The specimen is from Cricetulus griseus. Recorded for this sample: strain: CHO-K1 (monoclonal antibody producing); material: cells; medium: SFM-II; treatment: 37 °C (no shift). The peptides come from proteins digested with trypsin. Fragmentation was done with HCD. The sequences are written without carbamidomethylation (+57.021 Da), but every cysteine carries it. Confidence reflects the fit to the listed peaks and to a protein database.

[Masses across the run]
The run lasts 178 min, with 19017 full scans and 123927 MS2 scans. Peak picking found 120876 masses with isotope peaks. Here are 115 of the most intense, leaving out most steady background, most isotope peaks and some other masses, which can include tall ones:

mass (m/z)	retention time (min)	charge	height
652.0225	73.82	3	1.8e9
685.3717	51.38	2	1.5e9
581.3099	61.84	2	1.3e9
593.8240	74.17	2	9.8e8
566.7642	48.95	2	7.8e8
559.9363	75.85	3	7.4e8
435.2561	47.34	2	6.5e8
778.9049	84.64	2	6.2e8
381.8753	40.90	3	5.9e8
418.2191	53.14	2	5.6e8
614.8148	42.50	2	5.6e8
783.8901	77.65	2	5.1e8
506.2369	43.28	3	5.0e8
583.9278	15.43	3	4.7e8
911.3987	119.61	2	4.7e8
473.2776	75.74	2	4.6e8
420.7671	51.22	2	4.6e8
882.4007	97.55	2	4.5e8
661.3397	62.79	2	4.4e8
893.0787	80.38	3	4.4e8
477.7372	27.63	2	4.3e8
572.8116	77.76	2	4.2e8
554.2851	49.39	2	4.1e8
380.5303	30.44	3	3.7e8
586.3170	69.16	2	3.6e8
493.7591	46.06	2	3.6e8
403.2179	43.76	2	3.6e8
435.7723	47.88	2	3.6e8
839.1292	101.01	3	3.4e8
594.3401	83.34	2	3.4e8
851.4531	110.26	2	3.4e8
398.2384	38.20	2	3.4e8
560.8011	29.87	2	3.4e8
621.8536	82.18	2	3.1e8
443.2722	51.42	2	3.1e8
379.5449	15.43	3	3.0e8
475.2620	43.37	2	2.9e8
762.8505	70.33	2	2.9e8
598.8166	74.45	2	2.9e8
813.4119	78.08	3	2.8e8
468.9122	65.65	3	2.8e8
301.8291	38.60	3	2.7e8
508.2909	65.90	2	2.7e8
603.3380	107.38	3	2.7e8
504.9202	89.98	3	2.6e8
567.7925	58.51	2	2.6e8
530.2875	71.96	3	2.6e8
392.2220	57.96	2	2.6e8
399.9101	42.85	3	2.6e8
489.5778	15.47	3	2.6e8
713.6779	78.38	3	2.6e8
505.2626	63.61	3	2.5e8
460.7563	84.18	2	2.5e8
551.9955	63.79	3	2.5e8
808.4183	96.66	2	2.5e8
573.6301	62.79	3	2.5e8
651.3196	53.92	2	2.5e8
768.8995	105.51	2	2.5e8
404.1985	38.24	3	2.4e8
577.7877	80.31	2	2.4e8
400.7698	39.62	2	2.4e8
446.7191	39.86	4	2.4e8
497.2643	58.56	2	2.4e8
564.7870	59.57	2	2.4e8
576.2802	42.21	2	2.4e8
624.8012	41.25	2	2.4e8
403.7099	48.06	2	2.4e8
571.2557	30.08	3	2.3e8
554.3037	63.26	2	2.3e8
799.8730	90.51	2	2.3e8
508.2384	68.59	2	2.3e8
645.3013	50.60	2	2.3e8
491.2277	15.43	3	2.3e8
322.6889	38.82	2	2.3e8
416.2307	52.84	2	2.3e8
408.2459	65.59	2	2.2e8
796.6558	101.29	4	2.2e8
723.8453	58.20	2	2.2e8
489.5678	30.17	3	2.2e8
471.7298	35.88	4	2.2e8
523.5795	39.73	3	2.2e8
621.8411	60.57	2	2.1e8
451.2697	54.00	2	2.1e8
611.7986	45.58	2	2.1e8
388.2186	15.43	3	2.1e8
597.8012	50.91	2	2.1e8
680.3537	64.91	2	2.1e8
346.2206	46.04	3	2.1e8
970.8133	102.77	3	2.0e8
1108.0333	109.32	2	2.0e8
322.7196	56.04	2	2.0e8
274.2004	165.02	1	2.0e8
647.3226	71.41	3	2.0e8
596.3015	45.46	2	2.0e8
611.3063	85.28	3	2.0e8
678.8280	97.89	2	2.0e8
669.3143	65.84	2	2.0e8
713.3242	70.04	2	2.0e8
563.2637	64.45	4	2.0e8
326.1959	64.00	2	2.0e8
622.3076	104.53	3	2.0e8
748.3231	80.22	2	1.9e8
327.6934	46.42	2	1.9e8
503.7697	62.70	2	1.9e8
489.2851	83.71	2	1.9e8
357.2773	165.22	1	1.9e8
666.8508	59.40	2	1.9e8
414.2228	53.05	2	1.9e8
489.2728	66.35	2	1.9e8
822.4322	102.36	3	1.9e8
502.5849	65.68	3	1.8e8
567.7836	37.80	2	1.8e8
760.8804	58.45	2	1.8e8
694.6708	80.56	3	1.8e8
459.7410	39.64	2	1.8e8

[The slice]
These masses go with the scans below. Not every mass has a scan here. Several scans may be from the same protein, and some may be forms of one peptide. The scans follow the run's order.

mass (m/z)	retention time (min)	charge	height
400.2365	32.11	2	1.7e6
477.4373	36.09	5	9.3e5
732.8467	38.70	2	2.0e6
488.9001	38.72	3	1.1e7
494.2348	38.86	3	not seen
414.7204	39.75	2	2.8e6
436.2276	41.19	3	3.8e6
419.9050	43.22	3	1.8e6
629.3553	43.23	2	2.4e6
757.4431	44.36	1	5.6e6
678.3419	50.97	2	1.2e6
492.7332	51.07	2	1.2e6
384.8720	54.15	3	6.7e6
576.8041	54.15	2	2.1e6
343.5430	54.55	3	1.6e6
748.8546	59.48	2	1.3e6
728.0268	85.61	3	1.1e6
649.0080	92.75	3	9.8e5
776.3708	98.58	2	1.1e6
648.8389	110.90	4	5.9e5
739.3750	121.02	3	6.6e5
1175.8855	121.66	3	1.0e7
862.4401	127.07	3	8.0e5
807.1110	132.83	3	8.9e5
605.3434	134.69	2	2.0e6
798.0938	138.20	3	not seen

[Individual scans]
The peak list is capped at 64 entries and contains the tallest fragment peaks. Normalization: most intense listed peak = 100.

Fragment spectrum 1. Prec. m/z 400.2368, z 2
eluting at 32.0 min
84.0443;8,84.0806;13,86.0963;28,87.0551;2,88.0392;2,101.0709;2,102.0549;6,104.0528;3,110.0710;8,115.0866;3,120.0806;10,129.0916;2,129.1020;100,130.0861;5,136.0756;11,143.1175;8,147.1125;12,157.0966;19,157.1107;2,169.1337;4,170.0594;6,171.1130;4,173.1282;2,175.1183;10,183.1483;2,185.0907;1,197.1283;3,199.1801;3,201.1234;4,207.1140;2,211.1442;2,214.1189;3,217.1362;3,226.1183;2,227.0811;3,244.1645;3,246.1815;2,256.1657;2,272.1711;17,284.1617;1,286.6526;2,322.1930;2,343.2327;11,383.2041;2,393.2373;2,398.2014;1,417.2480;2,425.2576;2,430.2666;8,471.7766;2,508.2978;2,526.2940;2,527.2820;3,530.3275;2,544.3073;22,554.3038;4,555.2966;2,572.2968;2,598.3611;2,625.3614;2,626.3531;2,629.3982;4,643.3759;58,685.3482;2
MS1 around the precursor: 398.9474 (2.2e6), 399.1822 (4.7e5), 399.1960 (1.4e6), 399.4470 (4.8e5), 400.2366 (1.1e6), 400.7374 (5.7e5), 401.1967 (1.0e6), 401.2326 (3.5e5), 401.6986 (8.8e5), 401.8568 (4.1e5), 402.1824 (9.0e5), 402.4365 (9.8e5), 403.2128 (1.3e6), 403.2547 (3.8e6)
Match: GVVNSPVK
How sure: high, 99%
Protein: Protein transport protein Sec24C (Sec24c, G3GWP1)
Ion assignments: 147.11 -> y1, 246.18 -> y2, 343.23 -> y3, 430.27 -> y4, 544.31 -> y5, 643.38 -> y6, 322.19 -> y6++, 157.10 -> b2, 256.17 -> b3, 130.09 -> y1-NH3, 526.29 -> y5-H2O, 527.28 -> y5-NH3, 625.36 -> y6-H2O, 626.35 -> y6-NH3, 129.10 -> a2, 169.13 -> int(PV-CO), 185.09 -> int(SP), 197.13 -> int(PV), 214.12 -> int(VN), 284.16 -> int(SPV), 398.20 -> int(VNSP), 84.08 -> imm K-NH3, 87.06 -> imm N

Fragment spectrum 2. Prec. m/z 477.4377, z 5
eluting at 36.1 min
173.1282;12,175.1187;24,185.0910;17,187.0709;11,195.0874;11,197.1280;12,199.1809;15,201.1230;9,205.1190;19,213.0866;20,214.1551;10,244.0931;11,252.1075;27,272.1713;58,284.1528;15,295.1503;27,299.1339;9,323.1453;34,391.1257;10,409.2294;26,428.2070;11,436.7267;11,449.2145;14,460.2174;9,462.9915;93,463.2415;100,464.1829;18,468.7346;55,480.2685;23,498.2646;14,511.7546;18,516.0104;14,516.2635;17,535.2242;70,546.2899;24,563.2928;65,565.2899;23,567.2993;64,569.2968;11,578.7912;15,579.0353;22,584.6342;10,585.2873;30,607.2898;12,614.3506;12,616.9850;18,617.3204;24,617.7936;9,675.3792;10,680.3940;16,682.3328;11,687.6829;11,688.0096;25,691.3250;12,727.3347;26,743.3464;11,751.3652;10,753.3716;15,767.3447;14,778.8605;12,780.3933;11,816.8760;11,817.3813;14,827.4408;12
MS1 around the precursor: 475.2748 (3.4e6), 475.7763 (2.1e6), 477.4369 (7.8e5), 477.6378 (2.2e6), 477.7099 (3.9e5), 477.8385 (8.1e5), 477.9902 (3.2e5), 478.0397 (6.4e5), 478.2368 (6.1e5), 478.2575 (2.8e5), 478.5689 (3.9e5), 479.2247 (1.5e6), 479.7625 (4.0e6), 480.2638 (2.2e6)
Match: AGGHPDPDKNRPNAEFLSAHPR
How sure: high, 99%
Protein: Tubulin-specific chaperone E (Tbce, A0A8C2MZP0)
Ion assignments: 175.12 -> y1, 272.17 -> y2, 409.23 -> y3, 205.12 -> y3++, 480.27 -> y4, 567.30 -> y5, 284.15 -> y5++, 546.29 -> y14+++, 584.63 -> y15+++, 616.99 -> y16+++, 687.68 -> y18+++, 323.15 -> b4, 535.22 -> b6, 778.86 -> b15++, 463.24 -> y4-NH3, 295.15 -> a4, 252.11 -> int(GGH), 617.32 -> y16+++ M+1

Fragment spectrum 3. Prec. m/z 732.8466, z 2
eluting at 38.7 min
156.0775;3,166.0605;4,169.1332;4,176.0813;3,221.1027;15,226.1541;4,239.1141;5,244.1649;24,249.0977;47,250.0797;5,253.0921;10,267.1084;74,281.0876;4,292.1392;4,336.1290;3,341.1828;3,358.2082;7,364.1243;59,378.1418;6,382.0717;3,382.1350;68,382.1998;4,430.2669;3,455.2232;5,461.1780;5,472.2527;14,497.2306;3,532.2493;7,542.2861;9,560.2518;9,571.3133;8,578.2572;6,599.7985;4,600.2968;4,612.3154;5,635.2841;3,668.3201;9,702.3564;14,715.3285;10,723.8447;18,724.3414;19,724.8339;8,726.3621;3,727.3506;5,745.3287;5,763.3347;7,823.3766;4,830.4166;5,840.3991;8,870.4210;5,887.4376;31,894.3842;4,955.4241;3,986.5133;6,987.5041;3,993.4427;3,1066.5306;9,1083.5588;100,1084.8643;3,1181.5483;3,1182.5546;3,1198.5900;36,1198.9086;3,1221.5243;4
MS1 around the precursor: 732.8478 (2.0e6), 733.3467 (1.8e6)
Match: EHDPVGQMVNNPK
How sure: high, 99%
Protein: Exportin-2 (Cse1l, G3HES3)
Ion assignments: 244.16 -> y2, 358.21 -> y3, 472.25 -> y4, 571.31 -> y5, 702.36 -> y6, 830.42 -> y7, 887.44 -> y8, 986.51 -> y9, 1083.56 -> y10, 542.29 -> y10++, 1198.59 -> y11, 599.80 -> y11++, 668.32 -> y12++, 267.11 -> b2, 382.14 -> b3, 578.26 -> b5, 635.28 -> b6, 763.33 -> b7, 894.38 -> b8, 993.44 -> b9, 497.23 -> b9++, 1221.52 -> b11, 226.15 -> y2-H2O, 341.18 -> y3-NH3, 455.22 -> y4-NH3, 870.42 -> y8-NH3, 1066.53 -> y10-NH3, 1181.55 -> y11-NH3, 249.10 -> b2-H2O, 364.12 -> b3-H2O, 461.18 -> b4-H2O, 560.25 -> b5-H2O, 745.33 -> b7-H2O, 239.11 -> a2, 723.84 -> precursor-H2O++, 724.34 -> precursor-NH3++, 253.09 -> int(HD), 612.32 -> int(PVGQMV), 600.30 -> y11++ M+1, 1182.55 -> y11-NH3 M+1

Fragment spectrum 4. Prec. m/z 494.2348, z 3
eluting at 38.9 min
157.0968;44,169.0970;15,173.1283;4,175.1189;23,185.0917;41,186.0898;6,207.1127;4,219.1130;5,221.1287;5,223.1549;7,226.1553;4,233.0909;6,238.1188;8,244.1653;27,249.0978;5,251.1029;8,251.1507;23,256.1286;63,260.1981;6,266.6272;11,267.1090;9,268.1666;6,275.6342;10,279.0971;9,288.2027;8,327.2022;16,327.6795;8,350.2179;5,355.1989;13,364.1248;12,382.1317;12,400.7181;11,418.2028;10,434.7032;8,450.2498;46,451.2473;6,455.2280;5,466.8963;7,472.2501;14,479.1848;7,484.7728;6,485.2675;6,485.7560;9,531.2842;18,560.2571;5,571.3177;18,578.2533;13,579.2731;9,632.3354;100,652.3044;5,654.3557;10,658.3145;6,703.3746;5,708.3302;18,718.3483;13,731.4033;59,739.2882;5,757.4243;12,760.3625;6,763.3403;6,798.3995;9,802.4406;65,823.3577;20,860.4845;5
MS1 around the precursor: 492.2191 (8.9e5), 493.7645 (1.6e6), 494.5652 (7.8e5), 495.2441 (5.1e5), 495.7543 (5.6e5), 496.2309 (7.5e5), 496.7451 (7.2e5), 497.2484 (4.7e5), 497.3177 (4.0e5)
Against scan 3, this peptide measures about 16.00 Da heavier. The peaks in common include scan 3's b2, b3, b5, b7, y2, y4 and y5. Moved by the same mass: scan 3's y6 to 718.35.
Match: EHDPVGQM[Oxidation]VNNPK
How sure: fairly high, 90%
Protein: Exportin-2 (Cse1l, G3HES3)
Ion assignments: 244.17 -> y2, 472.25 -> y4, 571.32 -> y5, 718.35 -> y6, 267.11 -> b2, 382.13 -> b3, 479.18 -> b4, 578.25 -> b5, 763.34 -> b7, 226.16 -> y2-H2O, 455.23 -> y4-NH3, 654.36 -> y6-CH4SO, 249.10 -> b2-H2O, 364.12 -> b3-H2O, 560.26 -> b5-H2O
Further peaks fit a co-eluting peptide: SPAVTLNER (2+), giving 175.12 -> y1, 185.09 -> b2, 256.13 -> b3, 355.20 -> b4, 418.20 -> y3, 531.28 -> y4, 632.34 -> y5, 731.40 -> y6, 802.44 -> y7

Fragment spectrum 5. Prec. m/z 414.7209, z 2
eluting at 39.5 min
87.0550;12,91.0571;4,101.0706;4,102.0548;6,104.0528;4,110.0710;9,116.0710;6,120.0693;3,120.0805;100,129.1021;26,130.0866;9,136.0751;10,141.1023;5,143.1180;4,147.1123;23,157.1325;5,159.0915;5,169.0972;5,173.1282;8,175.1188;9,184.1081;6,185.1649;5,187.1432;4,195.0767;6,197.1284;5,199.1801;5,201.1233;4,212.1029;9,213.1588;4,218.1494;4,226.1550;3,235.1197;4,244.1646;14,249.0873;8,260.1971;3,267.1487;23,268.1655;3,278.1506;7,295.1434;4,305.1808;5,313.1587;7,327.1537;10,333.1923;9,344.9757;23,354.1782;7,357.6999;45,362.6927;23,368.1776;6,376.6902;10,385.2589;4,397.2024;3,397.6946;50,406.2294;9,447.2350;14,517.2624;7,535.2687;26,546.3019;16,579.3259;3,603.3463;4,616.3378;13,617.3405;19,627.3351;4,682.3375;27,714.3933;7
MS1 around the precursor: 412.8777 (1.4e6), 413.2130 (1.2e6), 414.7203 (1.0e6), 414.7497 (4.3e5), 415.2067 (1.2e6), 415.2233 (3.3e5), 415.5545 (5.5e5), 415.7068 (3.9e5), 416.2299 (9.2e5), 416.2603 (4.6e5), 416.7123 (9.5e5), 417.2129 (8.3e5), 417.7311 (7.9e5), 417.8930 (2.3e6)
Match: NPAVNWK
How sure: high, 99%
Protein: Exportin-2 (Cse1l, G3HES3)
Ion assignments: 147.11 -> y1, 333.19 -> y2, 447.24 -> y3, 546.30 -> y4, 617.34 -> y5, 714.39 -> y6, 357.70 -> y6++, 212.10 -> b2, 682.34 -> b6, 129.10 -> y1-H2O, 130.09 -> y1-NH3, 195.08 -> b2-NH3, 87.06 -> a1, 184.11 -> a2, 268.17 -> int(PAV), 159.09 -> imm W

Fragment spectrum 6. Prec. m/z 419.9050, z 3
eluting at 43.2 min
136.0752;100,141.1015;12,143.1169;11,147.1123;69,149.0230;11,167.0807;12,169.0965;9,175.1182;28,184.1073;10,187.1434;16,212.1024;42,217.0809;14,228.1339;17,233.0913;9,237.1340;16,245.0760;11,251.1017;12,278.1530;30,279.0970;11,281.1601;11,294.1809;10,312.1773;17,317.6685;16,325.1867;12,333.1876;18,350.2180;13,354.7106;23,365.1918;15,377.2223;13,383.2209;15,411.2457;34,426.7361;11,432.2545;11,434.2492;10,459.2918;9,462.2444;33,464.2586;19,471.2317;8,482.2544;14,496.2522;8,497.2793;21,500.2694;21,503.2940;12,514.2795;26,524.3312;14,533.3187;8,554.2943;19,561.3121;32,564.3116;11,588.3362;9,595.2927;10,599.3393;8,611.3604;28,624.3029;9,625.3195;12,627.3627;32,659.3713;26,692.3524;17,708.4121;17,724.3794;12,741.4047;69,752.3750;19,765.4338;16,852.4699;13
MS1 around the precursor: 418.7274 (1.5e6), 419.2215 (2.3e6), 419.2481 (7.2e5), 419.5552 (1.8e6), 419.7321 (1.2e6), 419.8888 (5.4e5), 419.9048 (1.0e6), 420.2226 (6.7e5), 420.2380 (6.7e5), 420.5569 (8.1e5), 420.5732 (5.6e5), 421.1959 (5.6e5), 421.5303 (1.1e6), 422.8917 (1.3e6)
Match: KEELVAEQAIK
How sure: low, 50%
Runners-up: KEELVAEQALK (low, 50%)
The sequence fits with Ile and with Leu.
Protein: eIF5-mimic protein 1 (Bzw2, A0A3L7HHZ8)
Ion assignments, taking the likeliest candidate: 147.11 -> y1, 459.29 -> y4, 588.34 -> y5, 659.37 -> y6, 500.27 -> b4, 599.34 -> b5
Further peaks fit a co-eluting peptide: SVHFPGQAVGTR (3+), giving 175.12 -> y1, 333.19 -> y3, 432.25 -> y4, 471.23 -> b4, 503.29 -> y5

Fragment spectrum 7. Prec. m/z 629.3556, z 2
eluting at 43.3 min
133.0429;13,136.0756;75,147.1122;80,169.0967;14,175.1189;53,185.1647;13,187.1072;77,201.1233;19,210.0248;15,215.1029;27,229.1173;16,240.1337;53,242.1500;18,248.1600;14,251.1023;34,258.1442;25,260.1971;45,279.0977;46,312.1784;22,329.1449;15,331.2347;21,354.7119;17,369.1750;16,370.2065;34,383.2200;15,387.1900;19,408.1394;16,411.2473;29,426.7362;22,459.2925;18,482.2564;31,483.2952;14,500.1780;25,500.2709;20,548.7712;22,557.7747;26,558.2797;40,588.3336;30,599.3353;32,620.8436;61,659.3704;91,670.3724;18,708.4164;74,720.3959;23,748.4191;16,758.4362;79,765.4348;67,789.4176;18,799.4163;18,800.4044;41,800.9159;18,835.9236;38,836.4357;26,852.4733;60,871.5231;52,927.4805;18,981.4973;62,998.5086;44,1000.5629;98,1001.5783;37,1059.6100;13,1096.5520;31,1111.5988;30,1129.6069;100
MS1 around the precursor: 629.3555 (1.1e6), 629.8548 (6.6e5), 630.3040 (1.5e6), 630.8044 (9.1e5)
Match: KEELVAEQAIK
How sure: low, 50%
Runners-up: KEELVAEQALK (low, 50%)
The sequence fits with Ile and with Leu.
Protein: eIF5-mimic protein 1 (Bzw2, A0A3L7HHZ8)
Ion assignments, taking the likeliest candidate: 147.11 -> y1, 260.20 -> y2, 331.23 -> y3, 459.29 -> y4, 588.33 -> y5, 659.37 -> y6, 758.44 -> y7, 871.52 -> y8, 1000.56 -> y9, 1129.61 -> y10, 258.14 -> b2, 387.19 -> b3, 500.27 -> b4, 599.34 -> b5, 670.37 -> b6, 799.42 -> b7, 927.48 -> b8, 998.51 -> b9, 1111.60 -> b10, 240.13 -> b2-H2O, 369.18 -> b3-H2O, 482.26 -> b4-H2O, 981.50 -> b9-NH3, 620.84 -> precursor-NH3++, 329.14 -> int(AEQ)

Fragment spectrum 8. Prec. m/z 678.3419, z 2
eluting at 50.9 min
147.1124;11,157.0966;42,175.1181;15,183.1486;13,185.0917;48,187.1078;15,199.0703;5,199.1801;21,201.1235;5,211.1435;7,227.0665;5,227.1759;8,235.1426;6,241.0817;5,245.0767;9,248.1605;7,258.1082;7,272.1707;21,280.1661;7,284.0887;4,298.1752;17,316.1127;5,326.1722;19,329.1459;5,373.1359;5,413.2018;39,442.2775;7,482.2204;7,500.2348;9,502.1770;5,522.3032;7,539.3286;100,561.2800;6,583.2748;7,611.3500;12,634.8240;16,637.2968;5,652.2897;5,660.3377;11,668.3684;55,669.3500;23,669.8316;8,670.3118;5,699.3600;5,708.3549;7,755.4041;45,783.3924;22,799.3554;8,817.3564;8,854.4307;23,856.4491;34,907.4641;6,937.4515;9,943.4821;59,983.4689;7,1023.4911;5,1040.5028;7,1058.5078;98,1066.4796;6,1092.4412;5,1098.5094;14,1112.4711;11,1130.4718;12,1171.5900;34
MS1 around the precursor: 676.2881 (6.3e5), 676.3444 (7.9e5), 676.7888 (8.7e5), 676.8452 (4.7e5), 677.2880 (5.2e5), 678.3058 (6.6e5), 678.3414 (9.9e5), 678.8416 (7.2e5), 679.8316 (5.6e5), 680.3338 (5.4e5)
Match: SPIDSTSEPPAVR
How sure: high, 99%
Protein: Protein transport protein Sec24C (Sec24c, G3GWP1)
Ion assignments: 175.12 -> y1, 442.28 -> y4, 539.33 -> y5, 668.37 -> y6, 755.40 -> y7, 856.45 -> y8, 943.48 -> y9, 1058.51 -> y10, 1171.59 -> y11, 634.82 -> y12++, 185.09 -> b2, 298.18 -> b3, 413.20 -> b4, 500.23 -> b5, 817.36 -> b8, 522.30 -> y5-NH3, 326.17 -> y6-NH3++, 1040.50 -> y10-H2O, 280.17 -> b3-H2O, 482.22 -> b5-H2O, 583.27 -> b6-H2O, 157.10 -> a2, 669.83 -> precursor-NH3++, 183.15 -> int(PI-CO), 211.14 -> int(PI)

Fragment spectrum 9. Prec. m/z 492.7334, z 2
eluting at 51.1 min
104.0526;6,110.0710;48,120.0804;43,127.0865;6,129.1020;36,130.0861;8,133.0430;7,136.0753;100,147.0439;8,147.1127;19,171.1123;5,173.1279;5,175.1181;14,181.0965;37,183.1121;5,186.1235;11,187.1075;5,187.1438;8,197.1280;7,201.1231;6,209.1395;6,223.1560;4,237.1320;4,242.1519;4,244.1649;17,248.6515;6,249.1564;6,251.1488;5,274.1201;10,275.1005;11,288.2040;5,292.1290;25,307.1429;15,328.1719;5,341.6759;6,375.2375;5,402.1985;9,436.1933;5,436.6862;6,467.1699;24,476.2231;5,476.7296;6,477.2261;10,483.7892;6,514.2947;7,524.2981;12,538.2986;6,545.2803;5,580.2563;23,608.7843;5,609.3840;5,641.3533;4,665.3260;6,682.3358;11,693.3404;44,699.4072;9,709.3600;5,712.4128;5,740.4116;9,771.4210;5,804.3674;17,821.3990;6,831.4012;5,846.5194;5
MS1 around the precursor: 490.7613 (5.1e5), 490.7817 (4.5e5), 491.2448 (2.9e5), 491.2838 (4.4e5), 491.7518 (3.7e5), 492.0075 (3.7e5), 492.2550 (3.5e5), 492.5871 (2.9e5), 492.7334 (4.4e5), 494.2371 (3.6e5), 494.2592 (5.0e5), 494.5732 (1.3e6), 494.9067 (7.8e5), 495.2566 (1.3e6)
Match: YQLLCCK
How sure: high, 99%
Protein: Tubulin-specific chaperone E (Tbce, A0A8C2MZP0)
Ion assignments: 147.11 -> y1, 307.14 -> y2, 467.17 -> y3, 580.26 -> y4, 693.34 -> y5, 821.40 -> y6, 292.13 -> b2, 129.10 -> y1-H2O, 130.09 -> y1-NH3, 804.37 -> y6-NH3, 274.12 -> b2-H2O, 275.10 -> b2-NH3, 133.04 -> imm C(cam), 136.08 -> imm Y

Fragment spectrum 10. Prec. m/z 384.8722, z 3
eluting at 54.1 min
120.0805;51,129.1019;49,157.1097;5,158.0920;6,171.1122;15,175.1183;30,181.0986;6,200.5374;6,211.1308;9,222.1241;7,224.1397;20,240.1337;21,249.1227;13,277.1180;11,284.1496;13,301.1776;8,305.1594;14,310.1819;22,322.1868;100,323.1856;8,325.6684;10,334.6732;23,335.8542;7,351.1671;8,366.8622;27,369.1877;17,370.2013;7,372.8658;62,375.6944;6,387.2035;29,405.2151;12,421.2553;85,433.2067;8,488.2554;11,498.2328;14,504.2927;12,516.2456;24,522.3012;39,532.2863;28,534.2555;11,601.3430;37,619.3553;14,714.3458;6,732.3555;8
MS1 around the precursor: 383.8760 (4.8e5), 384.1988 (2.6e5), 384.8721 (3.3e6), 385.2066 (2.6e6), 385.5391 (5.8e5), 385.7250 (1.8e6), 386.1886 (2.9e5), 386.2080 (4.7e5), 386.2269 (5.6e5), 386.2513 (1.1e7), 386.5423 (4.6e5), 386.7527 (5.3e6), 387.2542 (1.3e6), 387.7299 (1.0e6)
Match: EKFEPTVFR
How sure: high, 99%
Protein: eIF5-mimic protein 1 (Bzw2, A0A3L7HHZ8)
Ion assignments: 175.12 -> y1, 322.19 -> y2, 421.26 -> y3, 211.13 -> y3++, 522.30 -> y4, 619.36 -> y5, 310.18 -> y5++, 405.22 -> b3, 534.26 -> b4, 732.36 -> b6, 157.11 -> y1-H2O, 158.09 -> y1-NH3, 305.16 -> y2-NH3, 504.29 -> y4-H2O, 601.34 -> y5-H2O, 301.18 -> y5-H2O++, 240.13 -> b2-H2O, 387.20 -> b3-H2O, 516.25 -> b4-H2O, 714.35 -> b6-H2O, 249.12 -> int(FE-CO), 277.12 -> int(FE), 120.08 -> imm F

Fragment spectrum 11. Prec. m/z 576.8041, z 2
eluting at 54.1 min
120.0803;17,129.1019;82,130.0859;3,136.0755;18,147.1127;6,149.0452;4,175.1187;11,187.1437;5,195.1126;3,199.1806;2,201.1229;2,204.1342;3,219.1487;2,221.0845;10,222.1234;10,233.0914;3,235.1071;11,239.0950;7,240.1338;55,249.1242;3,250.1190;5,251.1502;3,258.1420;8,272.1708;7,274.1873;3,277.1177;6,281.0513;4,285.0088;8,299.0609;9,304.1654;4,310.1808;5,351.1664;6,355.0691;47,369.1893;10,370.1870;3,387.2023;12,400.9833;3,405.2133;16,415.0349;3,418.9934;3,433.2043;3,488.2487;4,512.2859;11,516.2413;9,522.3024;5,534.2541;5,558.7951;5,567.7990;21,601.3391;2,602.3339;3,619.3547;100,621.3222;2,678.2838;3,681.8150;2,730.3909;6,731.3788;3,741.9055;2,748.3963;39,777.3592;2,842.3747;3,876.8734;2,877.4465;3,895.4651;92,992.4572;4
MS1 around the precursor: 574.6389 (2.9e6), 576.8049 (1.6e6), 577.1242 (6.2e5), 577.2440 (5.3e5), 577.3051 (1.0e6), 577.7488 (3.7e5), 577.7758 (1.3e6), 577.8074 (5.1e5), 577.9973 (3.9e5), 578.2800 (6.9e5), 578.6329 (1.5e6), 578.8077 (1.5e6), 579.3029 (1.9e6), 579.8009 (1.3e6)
Same neutral mass as scan 10, in a different charge state and at about the same time. Recurring here: scan 10's b3, b4, y1, y4, y5 and y5++.
Match: EKFEPTVFR
How sure: high, 99%
Protein: eIF5-mimic protein 1 (Bzw2, A0A3L7HHZ8)
Ion assignments: 175.12 -> y1, 522.30 -> y4, 619.35 -> y5, 310.18 -> y5++, 748.40 -> y6, 895.47 -> y7, 512.29 -> y8++, 258.14 -> b2, 405.21 -> b3, 534.25 -> b4, 601.34 -> y5-H2O, 602.33 -> y5-NH3, 730.39 -> y6-H2O, 877.45 -> y7-H2O, 240.13 -> b2-H2O, 387.20 -> b3-H2O, 516.24 -> b4-H2O, 567.80 -> precursor-H2O++, 201.12 -> int(TV), 249.12 -> int(FE-CO), 277.12 -> int(FE), 120.08 -> imm F

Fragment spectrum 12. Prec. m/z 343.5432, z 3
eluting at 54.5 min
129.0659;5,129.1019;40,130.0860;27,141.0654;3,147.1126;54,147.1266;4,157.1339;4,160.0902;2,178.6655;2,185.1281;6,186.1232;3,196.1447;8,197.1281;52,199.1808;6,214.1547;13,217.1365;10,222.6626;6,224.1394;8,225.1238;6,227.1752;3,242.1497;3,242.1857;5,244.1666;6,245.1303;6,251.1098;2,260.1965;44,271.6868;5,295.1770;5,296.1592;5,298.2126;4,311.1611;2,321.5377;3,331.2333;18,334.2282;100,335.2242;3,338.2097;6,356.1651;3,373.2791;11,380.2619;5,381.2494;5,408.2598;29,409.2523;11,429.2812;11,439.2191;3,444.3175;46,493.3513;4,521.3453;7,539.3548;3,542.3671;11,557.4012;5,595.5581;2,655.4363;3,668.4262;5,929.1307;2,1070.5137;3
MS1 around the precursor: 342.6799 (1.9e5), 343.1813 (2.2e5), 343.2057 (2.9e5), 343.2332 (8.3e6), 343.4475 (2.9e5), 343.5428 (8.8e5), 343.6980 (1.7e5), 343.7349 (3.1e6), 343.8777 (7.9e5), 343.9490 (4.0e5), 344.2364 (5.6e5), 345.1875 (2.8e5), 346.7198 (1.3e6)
Match: unknown

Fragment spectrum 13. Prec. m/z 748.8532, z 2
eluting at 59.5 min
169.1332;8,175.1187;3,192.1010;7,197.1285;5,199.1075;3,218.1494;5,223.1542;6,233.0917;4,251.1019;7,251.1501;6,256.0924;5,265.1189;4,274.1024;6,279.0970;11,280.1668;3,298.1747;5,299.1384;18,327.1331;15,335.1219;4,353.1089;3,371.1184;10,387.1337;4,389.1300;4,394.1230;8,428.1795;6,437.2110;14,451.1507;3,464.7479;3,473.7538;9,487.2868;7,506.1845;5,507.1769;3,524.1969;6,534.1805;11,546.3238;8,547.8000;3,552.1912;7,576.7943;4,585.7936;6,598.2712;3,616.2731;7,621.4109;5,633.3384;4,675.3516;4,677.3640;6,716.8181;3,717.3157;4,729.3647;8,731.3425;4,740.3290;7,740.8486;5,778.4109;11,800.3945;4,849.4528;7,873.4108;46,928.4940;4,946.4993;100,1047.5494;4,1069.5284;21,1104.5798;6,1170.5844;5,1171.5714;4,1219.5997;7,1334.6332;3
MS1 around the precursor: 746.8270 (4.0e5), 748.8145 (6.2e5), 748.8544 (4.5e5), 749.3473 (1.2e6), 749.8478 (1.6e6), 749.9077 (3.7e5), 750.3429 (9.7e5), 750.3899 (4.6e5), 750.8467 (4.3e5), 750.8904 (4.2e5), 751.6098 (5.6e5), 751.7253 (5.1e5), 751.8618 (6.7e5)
Match: YYTPVPCEPATAK
How sure: fairly high, 90%
Protein: Signal transducer and activator of transcription (LOC100750571, A0A9J7GGW8)
Ion assignments: 218.15 -> y2, 487.29 -> y5, 873.41 -> y8, 437.21 -> y8++, 1069.53 -> y10, 1170.58 -> y11, 585.79 -> y11++, 327.13 -> b2, 428.18 -> b3, 299.14 -> a2, 280.17 -> int(TPV-H2O), 298.17 -> int(TPV), 387.13 -> int(PCE)

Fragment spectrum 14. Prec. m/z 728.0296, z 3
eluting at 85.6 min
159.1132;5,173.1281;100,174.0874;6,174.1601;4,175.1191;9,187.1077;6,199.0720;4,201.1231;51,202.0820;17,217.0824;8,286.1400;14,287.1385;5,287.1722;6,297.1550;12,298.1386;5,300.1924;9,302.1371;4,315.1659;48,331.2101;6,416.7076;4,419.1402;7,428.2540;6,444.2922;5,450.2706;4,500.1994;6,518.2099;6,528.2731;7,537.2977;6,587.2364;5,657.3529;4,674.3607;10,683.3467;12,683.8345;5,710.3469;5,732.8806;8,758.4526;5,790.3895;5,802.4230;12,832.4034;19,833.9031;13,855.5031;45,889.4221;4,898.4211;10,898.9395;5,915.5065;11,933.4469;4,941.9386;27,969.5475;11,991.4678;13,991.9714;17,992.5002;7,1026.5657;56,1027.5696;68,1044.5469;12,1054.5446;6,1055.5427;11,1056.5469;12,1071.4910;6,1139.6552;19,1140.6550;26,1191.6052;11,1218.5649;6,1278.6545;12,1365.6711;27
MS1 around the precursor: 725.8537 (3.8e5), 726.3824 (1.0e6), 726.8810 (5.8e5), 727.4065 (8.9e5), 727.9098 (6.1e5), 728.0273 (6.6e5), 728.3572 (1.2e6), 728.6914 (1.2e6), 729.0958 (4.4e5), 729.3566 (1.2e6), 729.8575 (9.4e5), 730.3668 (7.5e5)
Match: SIVSESDVSSFEIQHSGFVK
How sure: fairly high, 90%
Protein: E3 ubiquitin-protein ligase (Trip12, A0A9J7F7Q9)
Ion assignments: 450.27 -> y4, 537.30 -> y5, 674.36 -> y6, 802.42 -> y7, 915.51 -> y8, 1044.55 -> y9, 1191.61 -> y10, 1278.65 -> y11, 1365.67 -> y12, 683.35 -> y12++, 732.88 -> y13++, 790.39 -> y14++, 833.90 -> y15++, 898.42 -> y16++, 941.94 -> y17++, 201.12 -> b2, 300.19 -> b3, 991.47 -> b10, 889.42 -> y16-H2O++, 933.45 -> y17-NH3++, 173.13 -> a2, 159.11 -> int(VS-CO), 187.11 -> int(VS), 199.07 -> int(SE-H2O), 217.08 -> int(SE), 302.14 -> int(SDV), 419.14 -> int(SESD)
Further peaks fit a co-eluting peptide: NSLIGNPSQVLGVR (2+), giving 175.12 -> y1, 202.08 -> b2, 315.17 -> b3, 331.21 -> y3, 444.29 -> y4, 758.45 -> y7, 855.50 -> y8, 969.55 -> y9, 1026.57 -> y10, 1139.66 -> y11

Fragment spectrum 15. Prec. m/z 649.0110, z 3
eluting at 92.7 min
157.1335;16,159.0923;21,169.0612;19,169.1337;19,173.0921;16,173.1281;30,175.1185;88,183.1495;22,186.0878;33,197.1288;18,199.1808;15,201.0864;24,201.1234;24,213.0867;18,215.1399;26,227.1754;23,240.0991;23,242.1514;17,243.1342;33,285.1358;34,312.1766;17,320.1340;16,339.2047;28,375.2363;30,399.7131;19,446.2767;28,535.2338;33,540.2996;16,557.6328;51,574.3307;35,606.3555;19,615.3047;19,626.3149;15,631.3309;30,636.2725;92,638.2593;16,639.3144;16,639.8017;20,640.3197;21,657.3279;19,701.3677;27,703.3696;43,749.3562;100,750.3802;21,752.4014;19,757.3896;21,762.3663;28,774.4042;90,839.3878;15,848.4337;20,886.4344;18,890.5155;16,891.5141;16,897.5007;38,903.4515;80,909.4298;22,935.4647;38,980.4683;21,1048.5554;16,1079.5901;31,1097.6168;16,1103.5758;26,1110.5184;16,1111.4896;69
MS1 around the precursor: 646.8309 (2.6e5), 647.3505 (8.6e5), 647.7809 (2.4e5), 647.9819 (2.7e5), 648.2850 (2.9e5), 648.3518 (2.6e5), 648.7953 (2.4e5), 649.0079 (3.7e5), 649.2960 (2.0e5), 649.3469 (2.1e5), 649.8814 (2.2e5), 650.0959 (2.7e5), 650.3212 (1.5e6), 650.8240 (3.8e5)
Match: LKECVAPVLSVLTECAR
How sure: high, 99%
Protein: Synembryn (Ric8a, A0A098KXF9)
Ion assignments: 175.12 -> y1, 535.23 -> y4, 636.27 -> y5, 749.36 -> y6, 848.43 -> y7, 935.46 -> y8, 1048.56 -> y9, 701.37 -> b6, 399.71 -> b7++, 897.50 -> b8, 1097.62 -> b10, 1079.59 -> b10-H2O, 540.30 -> b10-H2O++

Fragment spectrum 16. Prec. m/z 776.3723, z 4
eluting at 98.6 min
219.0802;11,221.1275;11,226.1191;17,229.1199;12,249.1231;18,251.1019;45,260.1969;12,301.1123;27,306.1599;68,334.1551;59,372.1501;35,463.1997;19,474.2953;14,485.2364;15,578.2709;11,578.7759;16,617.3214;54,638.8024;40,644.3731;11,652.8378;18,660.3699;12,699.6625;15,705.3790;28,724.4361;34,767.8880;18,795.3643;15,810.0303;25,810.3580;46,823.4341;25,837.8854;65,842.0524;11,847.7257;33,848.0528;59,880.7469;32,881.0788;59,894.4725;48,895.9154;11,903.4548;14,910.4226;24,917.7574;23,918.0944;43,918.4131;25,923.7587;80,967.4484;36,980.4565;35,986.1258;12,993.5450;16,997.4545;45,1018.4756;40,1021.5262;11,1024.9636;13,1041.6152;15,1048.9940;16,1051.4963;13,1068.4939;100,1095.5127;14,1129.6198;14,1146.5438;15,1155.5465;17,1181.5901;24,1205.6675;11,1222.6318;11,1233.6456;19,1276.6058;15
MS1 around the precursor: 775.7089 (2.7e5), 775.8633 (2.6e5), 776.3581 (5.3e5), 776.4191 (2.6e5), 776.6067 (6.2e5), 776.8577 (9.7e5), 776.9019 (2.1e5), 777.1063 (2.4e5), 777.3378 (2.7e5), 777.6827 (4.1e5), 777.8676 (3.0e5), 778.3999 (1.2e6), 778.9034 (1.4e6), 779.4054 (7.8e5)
Match: none found
Some peaks fit a peptide that may have been co-isolated: DTNNNVAYWDVLK (2+), giving 260.20 -> y2, 474.30 -> y4, 660.37 -> y5, 823.43 -> y6, 894.47 -> y7, 993.55 -> y8

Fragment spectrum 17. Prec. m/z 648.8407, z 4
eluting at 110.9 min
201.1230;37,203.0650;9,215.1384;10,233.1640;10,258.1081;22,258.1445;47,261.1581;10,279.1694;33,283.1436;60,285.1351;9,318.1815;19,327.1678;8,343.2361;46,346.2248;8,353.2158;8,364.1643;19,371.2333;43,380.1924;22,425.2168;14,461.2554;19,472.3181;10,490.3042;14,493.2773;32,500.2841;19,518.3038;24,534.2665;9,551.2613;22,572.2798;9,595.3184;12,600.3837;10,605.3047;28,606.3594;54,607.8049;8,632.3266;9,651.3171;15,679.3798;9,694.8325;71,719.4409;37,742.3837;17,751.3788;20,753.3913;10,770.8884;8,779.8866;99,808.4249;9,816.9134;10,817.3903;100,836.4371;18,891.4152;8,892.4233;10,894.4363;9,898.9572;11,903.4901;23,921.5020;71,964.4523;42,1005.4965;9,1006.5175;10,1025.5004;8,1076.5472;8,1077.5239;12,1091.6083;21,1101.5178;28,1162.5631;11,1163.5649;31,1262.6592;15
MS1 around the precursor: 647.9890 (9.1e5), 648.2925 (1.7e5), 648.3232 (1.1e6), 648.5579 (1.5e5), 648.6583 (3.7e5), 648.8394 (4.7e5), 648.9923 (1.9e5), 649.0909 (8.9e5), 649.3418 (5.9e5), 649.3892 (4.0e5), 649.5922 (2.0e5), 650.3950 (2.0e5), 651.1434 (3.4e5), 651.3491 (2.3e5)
Match: LEHLLISDIGLSSIHFPDAGIGCK
How sure: high, 99%
Protein: Tubulin-specific chaperone E (Tbce, A0A8C2MZP0)
Ion assignments: 364.16 -> y3, 534.27 -> y5, 605.30 -> y6, 817.39 -> y8, 964.45 -> y9, 1101.52 -> y10, 551.26 -> y10++, 607.80 -> y11++, 651.32 -> y12++, 694.83 -> y13++, 751.38 -> y14++, 779.89 -> y15++, 836.44 -> y16++, 380.19 -> b3, 493.28 -> b4, 606.36 -> b5, 719.44 -> b6, 921.50 -> b8, 461.26 -> b8++, 1091.61 -> b10, 770.89 -> y15-H2O++, 903.49 -> b8-H2O, 215.14 -> a2, 201.12 -> int(IS), 203.07 -> int(SD), 258.14 -> int(GLS), 285.14 -> int(HF), 425.22 -> int(SSIH)

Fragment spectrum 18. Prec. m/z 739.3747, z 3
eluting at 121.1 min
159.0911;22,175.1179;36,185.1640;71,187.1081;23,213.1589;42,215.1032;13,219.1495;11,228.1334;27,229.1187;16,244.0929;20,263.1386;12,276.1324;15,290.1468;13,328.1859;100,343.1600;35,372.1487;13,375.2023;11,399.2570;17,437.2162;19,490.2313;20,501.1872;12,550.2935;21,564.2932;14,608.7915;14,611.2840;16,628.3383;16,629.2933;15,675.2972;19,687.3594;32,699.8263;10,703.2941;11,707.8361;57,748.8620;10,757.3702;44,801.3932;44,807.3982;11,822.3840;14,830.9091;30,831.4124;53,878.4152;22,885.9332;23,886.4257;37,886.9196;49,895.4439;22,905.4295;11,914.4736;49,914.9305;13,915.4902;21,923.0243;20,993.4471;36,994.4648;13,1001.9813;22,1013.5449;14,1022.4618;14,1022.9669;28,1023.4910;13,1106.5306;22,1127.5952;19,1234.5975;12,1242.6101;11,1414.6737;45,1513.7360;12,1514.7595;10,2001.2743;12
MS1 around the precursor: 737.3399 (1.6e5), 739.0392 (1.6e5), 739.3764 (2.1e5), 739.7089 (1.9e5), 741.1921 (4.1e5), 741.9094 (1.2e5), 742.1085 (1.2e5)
Match: VLDVQFVGDDNVLNHIFDR isolated at M+1
How sure: high, 99%
Protein: Origin recognition complex subunit 2 (Orc2, Q9JI68)
Ion assignments: 175.12 -> y1, 290.15 -> y2, 437.22 -> y3, 550.29 -> y4, 687.36 -> y5, 801.39 -> y6, 914.47 -> y7, 1013.54 -> y8, 1127.60 -> y9, 564.29 -> y9++, 1242.61 -> y10, 1414.67 -> y12, 707.84 -> y12++, 1513.74 -> y13, 757.37 -> y13++, 830.91 -> y14++, 1001.98 -> y17++, 213.16 -> b2, 328.19 -> b3, 748.86 -> y13-NH3++, 822.38 -> y14-NH3++, 885.93 -> y15-H2O++, 886.43 -> y15-NH3++, 185.16 -> a2, 187.11 -> int(DV-CO), 215.10 -> int(DV), 228.13 -> int(VQ), 229.12 -> int(LD), 276.13 -> int(QF), 343.16 -> int(DVQ), 375.20 -> int(VQF), 490.23 -> int(DVQF), 831.41 -> y14++ M+1, 886.92 -> y15-NH3++ M+1

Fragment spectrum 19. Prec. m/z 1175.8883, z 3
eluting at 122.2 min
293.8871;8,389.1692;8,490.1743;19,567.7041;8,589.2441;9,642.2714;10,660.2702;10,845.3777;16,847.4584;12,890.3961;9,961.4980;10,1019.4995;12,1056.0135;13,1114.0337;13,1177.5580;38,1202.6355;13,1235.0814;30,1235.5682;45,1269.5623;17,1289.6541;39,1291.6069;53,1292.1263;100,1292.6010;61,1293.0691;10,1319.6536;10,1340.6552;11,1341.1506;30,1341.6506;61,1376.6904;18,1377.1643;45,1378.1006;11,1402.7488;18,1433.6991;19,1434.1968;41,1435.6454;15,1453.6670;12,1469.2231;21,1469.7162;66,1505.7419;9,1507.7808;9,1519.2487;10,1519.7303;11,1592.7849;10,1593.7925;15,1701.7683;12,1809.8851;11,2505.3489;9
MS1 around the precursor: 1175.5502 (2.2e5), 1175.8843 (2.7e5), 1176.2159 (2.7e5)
Match: no peptide assigned

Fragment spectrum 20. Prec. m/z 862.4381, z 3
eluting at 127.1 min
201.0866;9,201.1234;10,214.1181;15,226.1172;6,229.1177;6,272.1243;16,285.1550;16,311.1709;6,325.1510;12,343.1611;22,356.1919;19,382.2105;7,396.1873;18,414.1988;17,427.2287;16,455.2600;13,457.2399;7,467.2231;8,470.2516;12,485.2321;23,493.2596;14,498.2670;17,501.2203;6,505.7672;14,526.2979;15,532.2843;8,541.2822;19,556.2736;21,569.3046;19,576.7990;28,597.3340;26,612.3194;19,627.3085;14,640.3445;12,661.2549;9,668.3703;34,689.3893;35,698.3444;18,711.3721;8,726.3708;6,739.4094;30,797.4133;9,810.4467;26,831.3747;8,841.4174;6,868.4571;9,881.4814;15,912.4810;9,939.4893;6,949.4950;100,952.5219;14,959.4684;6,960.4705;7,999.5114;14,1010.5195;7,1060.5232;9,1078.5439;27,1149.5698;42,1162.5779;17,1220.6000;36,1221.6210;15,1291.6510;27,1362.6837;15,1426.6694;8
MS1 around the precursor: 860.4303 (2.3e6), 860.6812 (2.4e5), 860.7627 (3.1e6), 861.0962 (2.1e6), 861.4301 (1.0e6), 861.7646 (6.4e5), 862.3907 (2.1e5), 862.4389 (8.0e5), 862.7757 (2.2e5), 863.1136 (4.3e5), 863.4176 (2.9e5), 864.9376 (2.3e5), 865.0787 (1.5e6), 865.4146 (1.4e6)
Match: EAAAAAAAAVAAAAAAAAAAEPYPVSGTTK
How sure: high, 99%
Protein: RNA demethylase ALKBH5 (Alkbh5, A0A8C2LLG2)
Ion assignments: 493.26 -> y5, 689.39 -> y7, 949.50 -> y9, 1078.54 -> y10, 1149.57 -> y11, 1220.60 -> y12, 1291.65 -> y13, 1362.68 -> y14, 201.09 -> b2, 272.12 -> b3, 343.16 -> b4, 414.20 -> b5, 485.23 -> b6, 556.27 -> b7, 627.31 -> b8, 698.34 -> b9, 797.41 -> b10, 868.46 -> b11, 939.49 -> b12, 1010.52 -> b13, 1060.52 -> y10-H2O, 325.15 -> b4-H2O, 396.19 -> b5-H2O, 467.22 -> b6-H2O, 457.24 -> a6, 214.12 -> int(AAA), 285.16 -> int(AAAA)

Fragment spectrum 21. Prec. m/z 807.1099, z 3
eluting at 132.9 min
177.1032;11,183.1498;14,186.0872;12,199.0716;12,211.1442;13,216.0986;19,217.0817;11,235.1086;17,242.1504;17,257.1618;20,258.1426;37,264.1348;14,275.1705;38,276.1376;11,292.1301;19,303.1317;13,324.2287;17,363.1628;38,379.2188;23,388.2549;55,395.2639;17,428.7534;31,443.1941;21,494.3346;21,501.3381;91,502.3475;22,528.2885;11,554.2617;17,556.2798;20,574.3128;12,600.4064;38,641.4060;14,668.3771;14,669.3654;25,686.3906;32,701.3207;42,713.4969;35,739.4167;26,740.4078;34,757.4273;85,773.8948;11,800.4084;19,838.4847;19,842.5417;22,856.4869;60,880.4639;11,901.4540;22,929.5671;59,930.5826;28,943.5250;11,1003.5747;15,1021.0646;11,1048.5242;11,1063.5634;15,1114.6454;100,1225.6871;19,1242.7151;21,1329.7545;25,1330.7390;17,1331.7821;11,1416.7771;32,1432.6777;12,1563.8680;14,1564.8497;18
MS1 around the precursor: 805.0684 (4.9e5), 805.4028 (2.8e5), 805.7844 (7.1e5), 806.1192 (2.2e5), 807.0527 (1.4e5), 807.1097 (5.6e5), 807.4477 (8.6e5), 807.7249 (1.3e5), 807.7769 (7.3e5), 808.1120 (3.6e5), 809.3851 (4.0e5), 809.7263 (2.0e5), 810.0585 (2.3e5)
Match: QYAPLLAVFSSQGQSELVLLQK
How sure: high, 99%
Protein: eIF5-mimic protein 1 (Bzw2, A0A3L7HHZ8)
Ion assignments: 275.17 -> y2, 388.25 -> y3, 501.34 -> y4, 600.41 -> y5, 713.50 -> y6, 842.54 -> y7, 929.57 -> y8, 1114.65 -> y10, 1242.72 -> y11, 1329.75 -> y12, 1416.78 -> y13, 1563.87 -> y14, 292.13 -> b2, 363.16 -> b3, 686.39 -> b6, 757.43 -> b7, 856.49 -> b8, 1003.57 -> b9, 257.16 -> y2-H2O, 258.14 -> y2-NH3, 1225.69 -> y11-NH3, 773.89 -> y14-NH3++, 443.19 -> b4-NH3, 556.28 -> b5-NH3, 668.38 -> b6-H2O, 669.37 -> b6-NH3, 739.42 -> b7-H2O, 740.41 -> b7-NH3, 838.48 -> b8-H2O, 264.13 -> a2, 183.15 -> int(PL-CO), 186.09 -> int(QG), 199.07 -> int(SE-H2O), 211.14 -> int(PL), 216.10 -> int(SQ), 217.08 -> int(SE), 235.11 -> int(YA), 242.15 -> int(LQ), 303.13 -> int(SSQ), 324.23 -> int(PLL), 395.26 -> int(APLL), 494.33 -> int(PLLAV), 641.41 -> int(PLLAVF)

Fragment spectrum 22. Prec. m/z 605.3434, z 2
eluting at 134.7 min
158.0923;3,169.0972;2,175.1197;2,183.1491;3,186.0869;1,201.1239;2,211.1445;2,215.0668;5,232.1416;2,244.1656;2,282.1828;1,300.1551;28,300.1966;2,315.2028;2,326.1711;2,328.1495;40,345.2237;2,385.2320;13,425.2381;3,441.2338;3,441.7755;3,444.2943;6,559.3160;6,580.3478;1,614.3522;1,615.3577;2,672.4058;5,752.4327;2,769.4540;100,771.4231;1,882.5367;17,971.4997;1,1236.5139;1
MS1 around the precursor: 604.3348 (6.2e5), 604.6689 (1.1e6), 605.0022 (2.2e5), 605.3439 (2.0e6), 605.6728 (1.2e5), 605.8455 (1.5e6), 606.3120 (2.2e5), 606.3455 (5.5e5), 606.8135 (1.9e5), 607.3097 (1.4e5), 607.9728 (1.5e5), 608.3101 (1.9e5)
Match: [Acetyl]-GDILPLDVIGR
How sure: high, 99%
Protein: Tubulin-specific chaperone E (Tbce, A0A8C2MZP0)
Ion assignments: 175.12 -> y1, 232.14 -> y2, 345.22 -> y3, 444.29 -> y4, 559.32 -> y5, 672.41 -> y6, 769.45 -> y7, 385.23 -> y7++, 882.54 -> y8, 441.78 -> y8++, 215.07 -> b2, 328.15 -> b3, 441.23 -> b4, 158.09 -> y1-NH3, 752.43 -> y7-NH3, 300.16 -> a3, 183.15 -> int(LP-CO), 211.14 -> int(LP), 326.17 -> int(PLD), 425.24 -> int(PLDV)
Further peaks fit a co-eluting peptide: NAPAIIFIDELDAIAPK (3+), giving 186.09 -> b2, 244.17 -> y2, 315.20 -> y3, 580.35 -> b6, 614.35 -> y6, 971.50 -> y9

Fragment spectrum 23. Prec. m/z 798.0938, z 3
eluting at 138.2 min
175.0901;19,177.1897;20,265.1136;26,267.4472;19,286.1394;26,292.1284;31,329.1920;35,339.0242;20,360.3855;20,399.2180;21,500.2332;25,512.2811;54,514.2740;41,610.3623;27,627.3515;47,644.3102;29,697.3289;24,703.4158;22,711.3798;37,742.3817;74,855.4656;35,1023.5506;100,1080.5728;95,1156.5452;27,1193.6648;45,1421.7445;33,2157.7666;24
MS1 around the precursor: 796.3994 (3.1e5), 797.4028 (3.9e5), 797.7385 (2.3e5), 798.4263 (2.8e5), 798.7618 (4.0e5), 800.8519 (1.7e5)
Match: AMNLDVLLTPMLGPALDLNAPGR
How sure: fairly high, 90%
Protein: Fatty-acid amide hydrolase 1 (Faah, G3GYM8)
Ion assignments: 329.19 -> y3, 514.27 -> y5, 627.35 -> y6, 742.38 -> y7, 855.47 -> y8, 1023.55 -> y10, 512.28 -> y10++, 1080.57 -> y11, 1193.66 -> y12, 1421.74 -> y14, 711.38 -> y14++, 644.31 -> b6, 175.09 -> a2

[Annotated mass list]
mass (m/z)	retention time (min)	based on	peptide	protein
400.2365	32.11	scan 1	GVVNSPVK	Sec24c
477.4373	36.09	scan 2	AGGHPDPDKNRPNAEFLSAHPR	Tbce
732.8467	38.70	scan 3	EHDPVGQMVNNPK	Cse1l
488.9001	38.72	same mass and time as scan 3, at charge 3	EHDPVGQMVNNPK	Cse1l
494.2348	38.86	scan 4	EHDPVGQM[Oxidation]VNNPK	Cse1l
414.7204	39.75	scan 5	NPAVNWK	Cse1l
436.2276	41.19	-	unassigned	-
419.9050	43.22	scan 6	KEELVAEQAIK (I or L uncertain)	Bzw2
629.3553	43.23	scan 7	KEELVAEQAIK (I or L uncertain)	Bzw2
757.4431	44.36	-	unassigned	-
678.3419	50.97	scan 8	SPIDSTSEPPAVR	Sec24c
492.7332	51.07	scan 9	YQLLCCK	Tbce
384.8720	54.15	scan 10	EKFEPTVFR	Bzw2
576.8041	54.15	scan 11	EKFEPTVFR	Bzw2
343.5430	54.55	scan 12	unassigned	-
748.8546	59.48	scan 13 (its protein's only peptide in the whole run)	YYTPVPCEPATAK	Signal transducer and activator of transcription (A0A9J7GGW8) (rests on one peptide)
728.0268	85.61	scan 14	SIVSESDVSSFEIQHSGFVK	Trip12
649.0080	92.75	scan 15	LKECVAPVLSVLTECAR	Ric8a
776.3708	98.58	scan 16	unassigned	-
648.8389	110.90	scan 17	LEHLLISDIGLSSIHFPDAGIGCK	Tbce
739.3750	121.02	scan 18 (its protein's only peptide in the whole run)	VLDVQFVGDDNVLNHIFDR isolated at M+1	Orc2 (rests on one peptide)
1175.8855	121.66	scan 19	unassigned	-
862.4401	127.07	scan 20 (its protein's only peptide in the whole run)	EAAAAAAAAVAAAAAAAAAAEPYPVSGTTK	Alkbh5 (rests on one peptide)
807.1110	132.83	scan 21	QYAPLLAVFSSQGQSELVLLQK	Bzw2
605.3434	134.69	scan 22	[Acetyl]-GDILPLDVIGR	Tbce
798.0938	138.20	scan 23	AMNLDVLLTPMLGPALDLNAPGR	Faah

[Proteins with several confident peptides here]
- Scans 1 and 8: 2 peptides of Protein transport protein Sec24C (Sec24c, G3GWP1). These scans cover residues 859-866 and 958-970 of its 1095 residues.
- Scans 2, 9, 17 and 22: 4 peptides of Tubulin-specific chaperone E (Tbce, A0A8C2MZP0). These scans cover residues 2-12, 280-303 and 393-421 of its 524 residues.
- Scans 3, 4 and 5: 2 peptides of Exportin-2 (Cse1l, G3HES3). These scans cover residues 419-425 and 913-925 of its 971 residues.
- Scans 6, 7, 10, 11 and 21: 3 peptides of eIF5-mimic protein 1 (Bzw2, A0A3L7HHZ8). These scans cover residues 23-31, 310-320 and 324-345 of its 419 residues.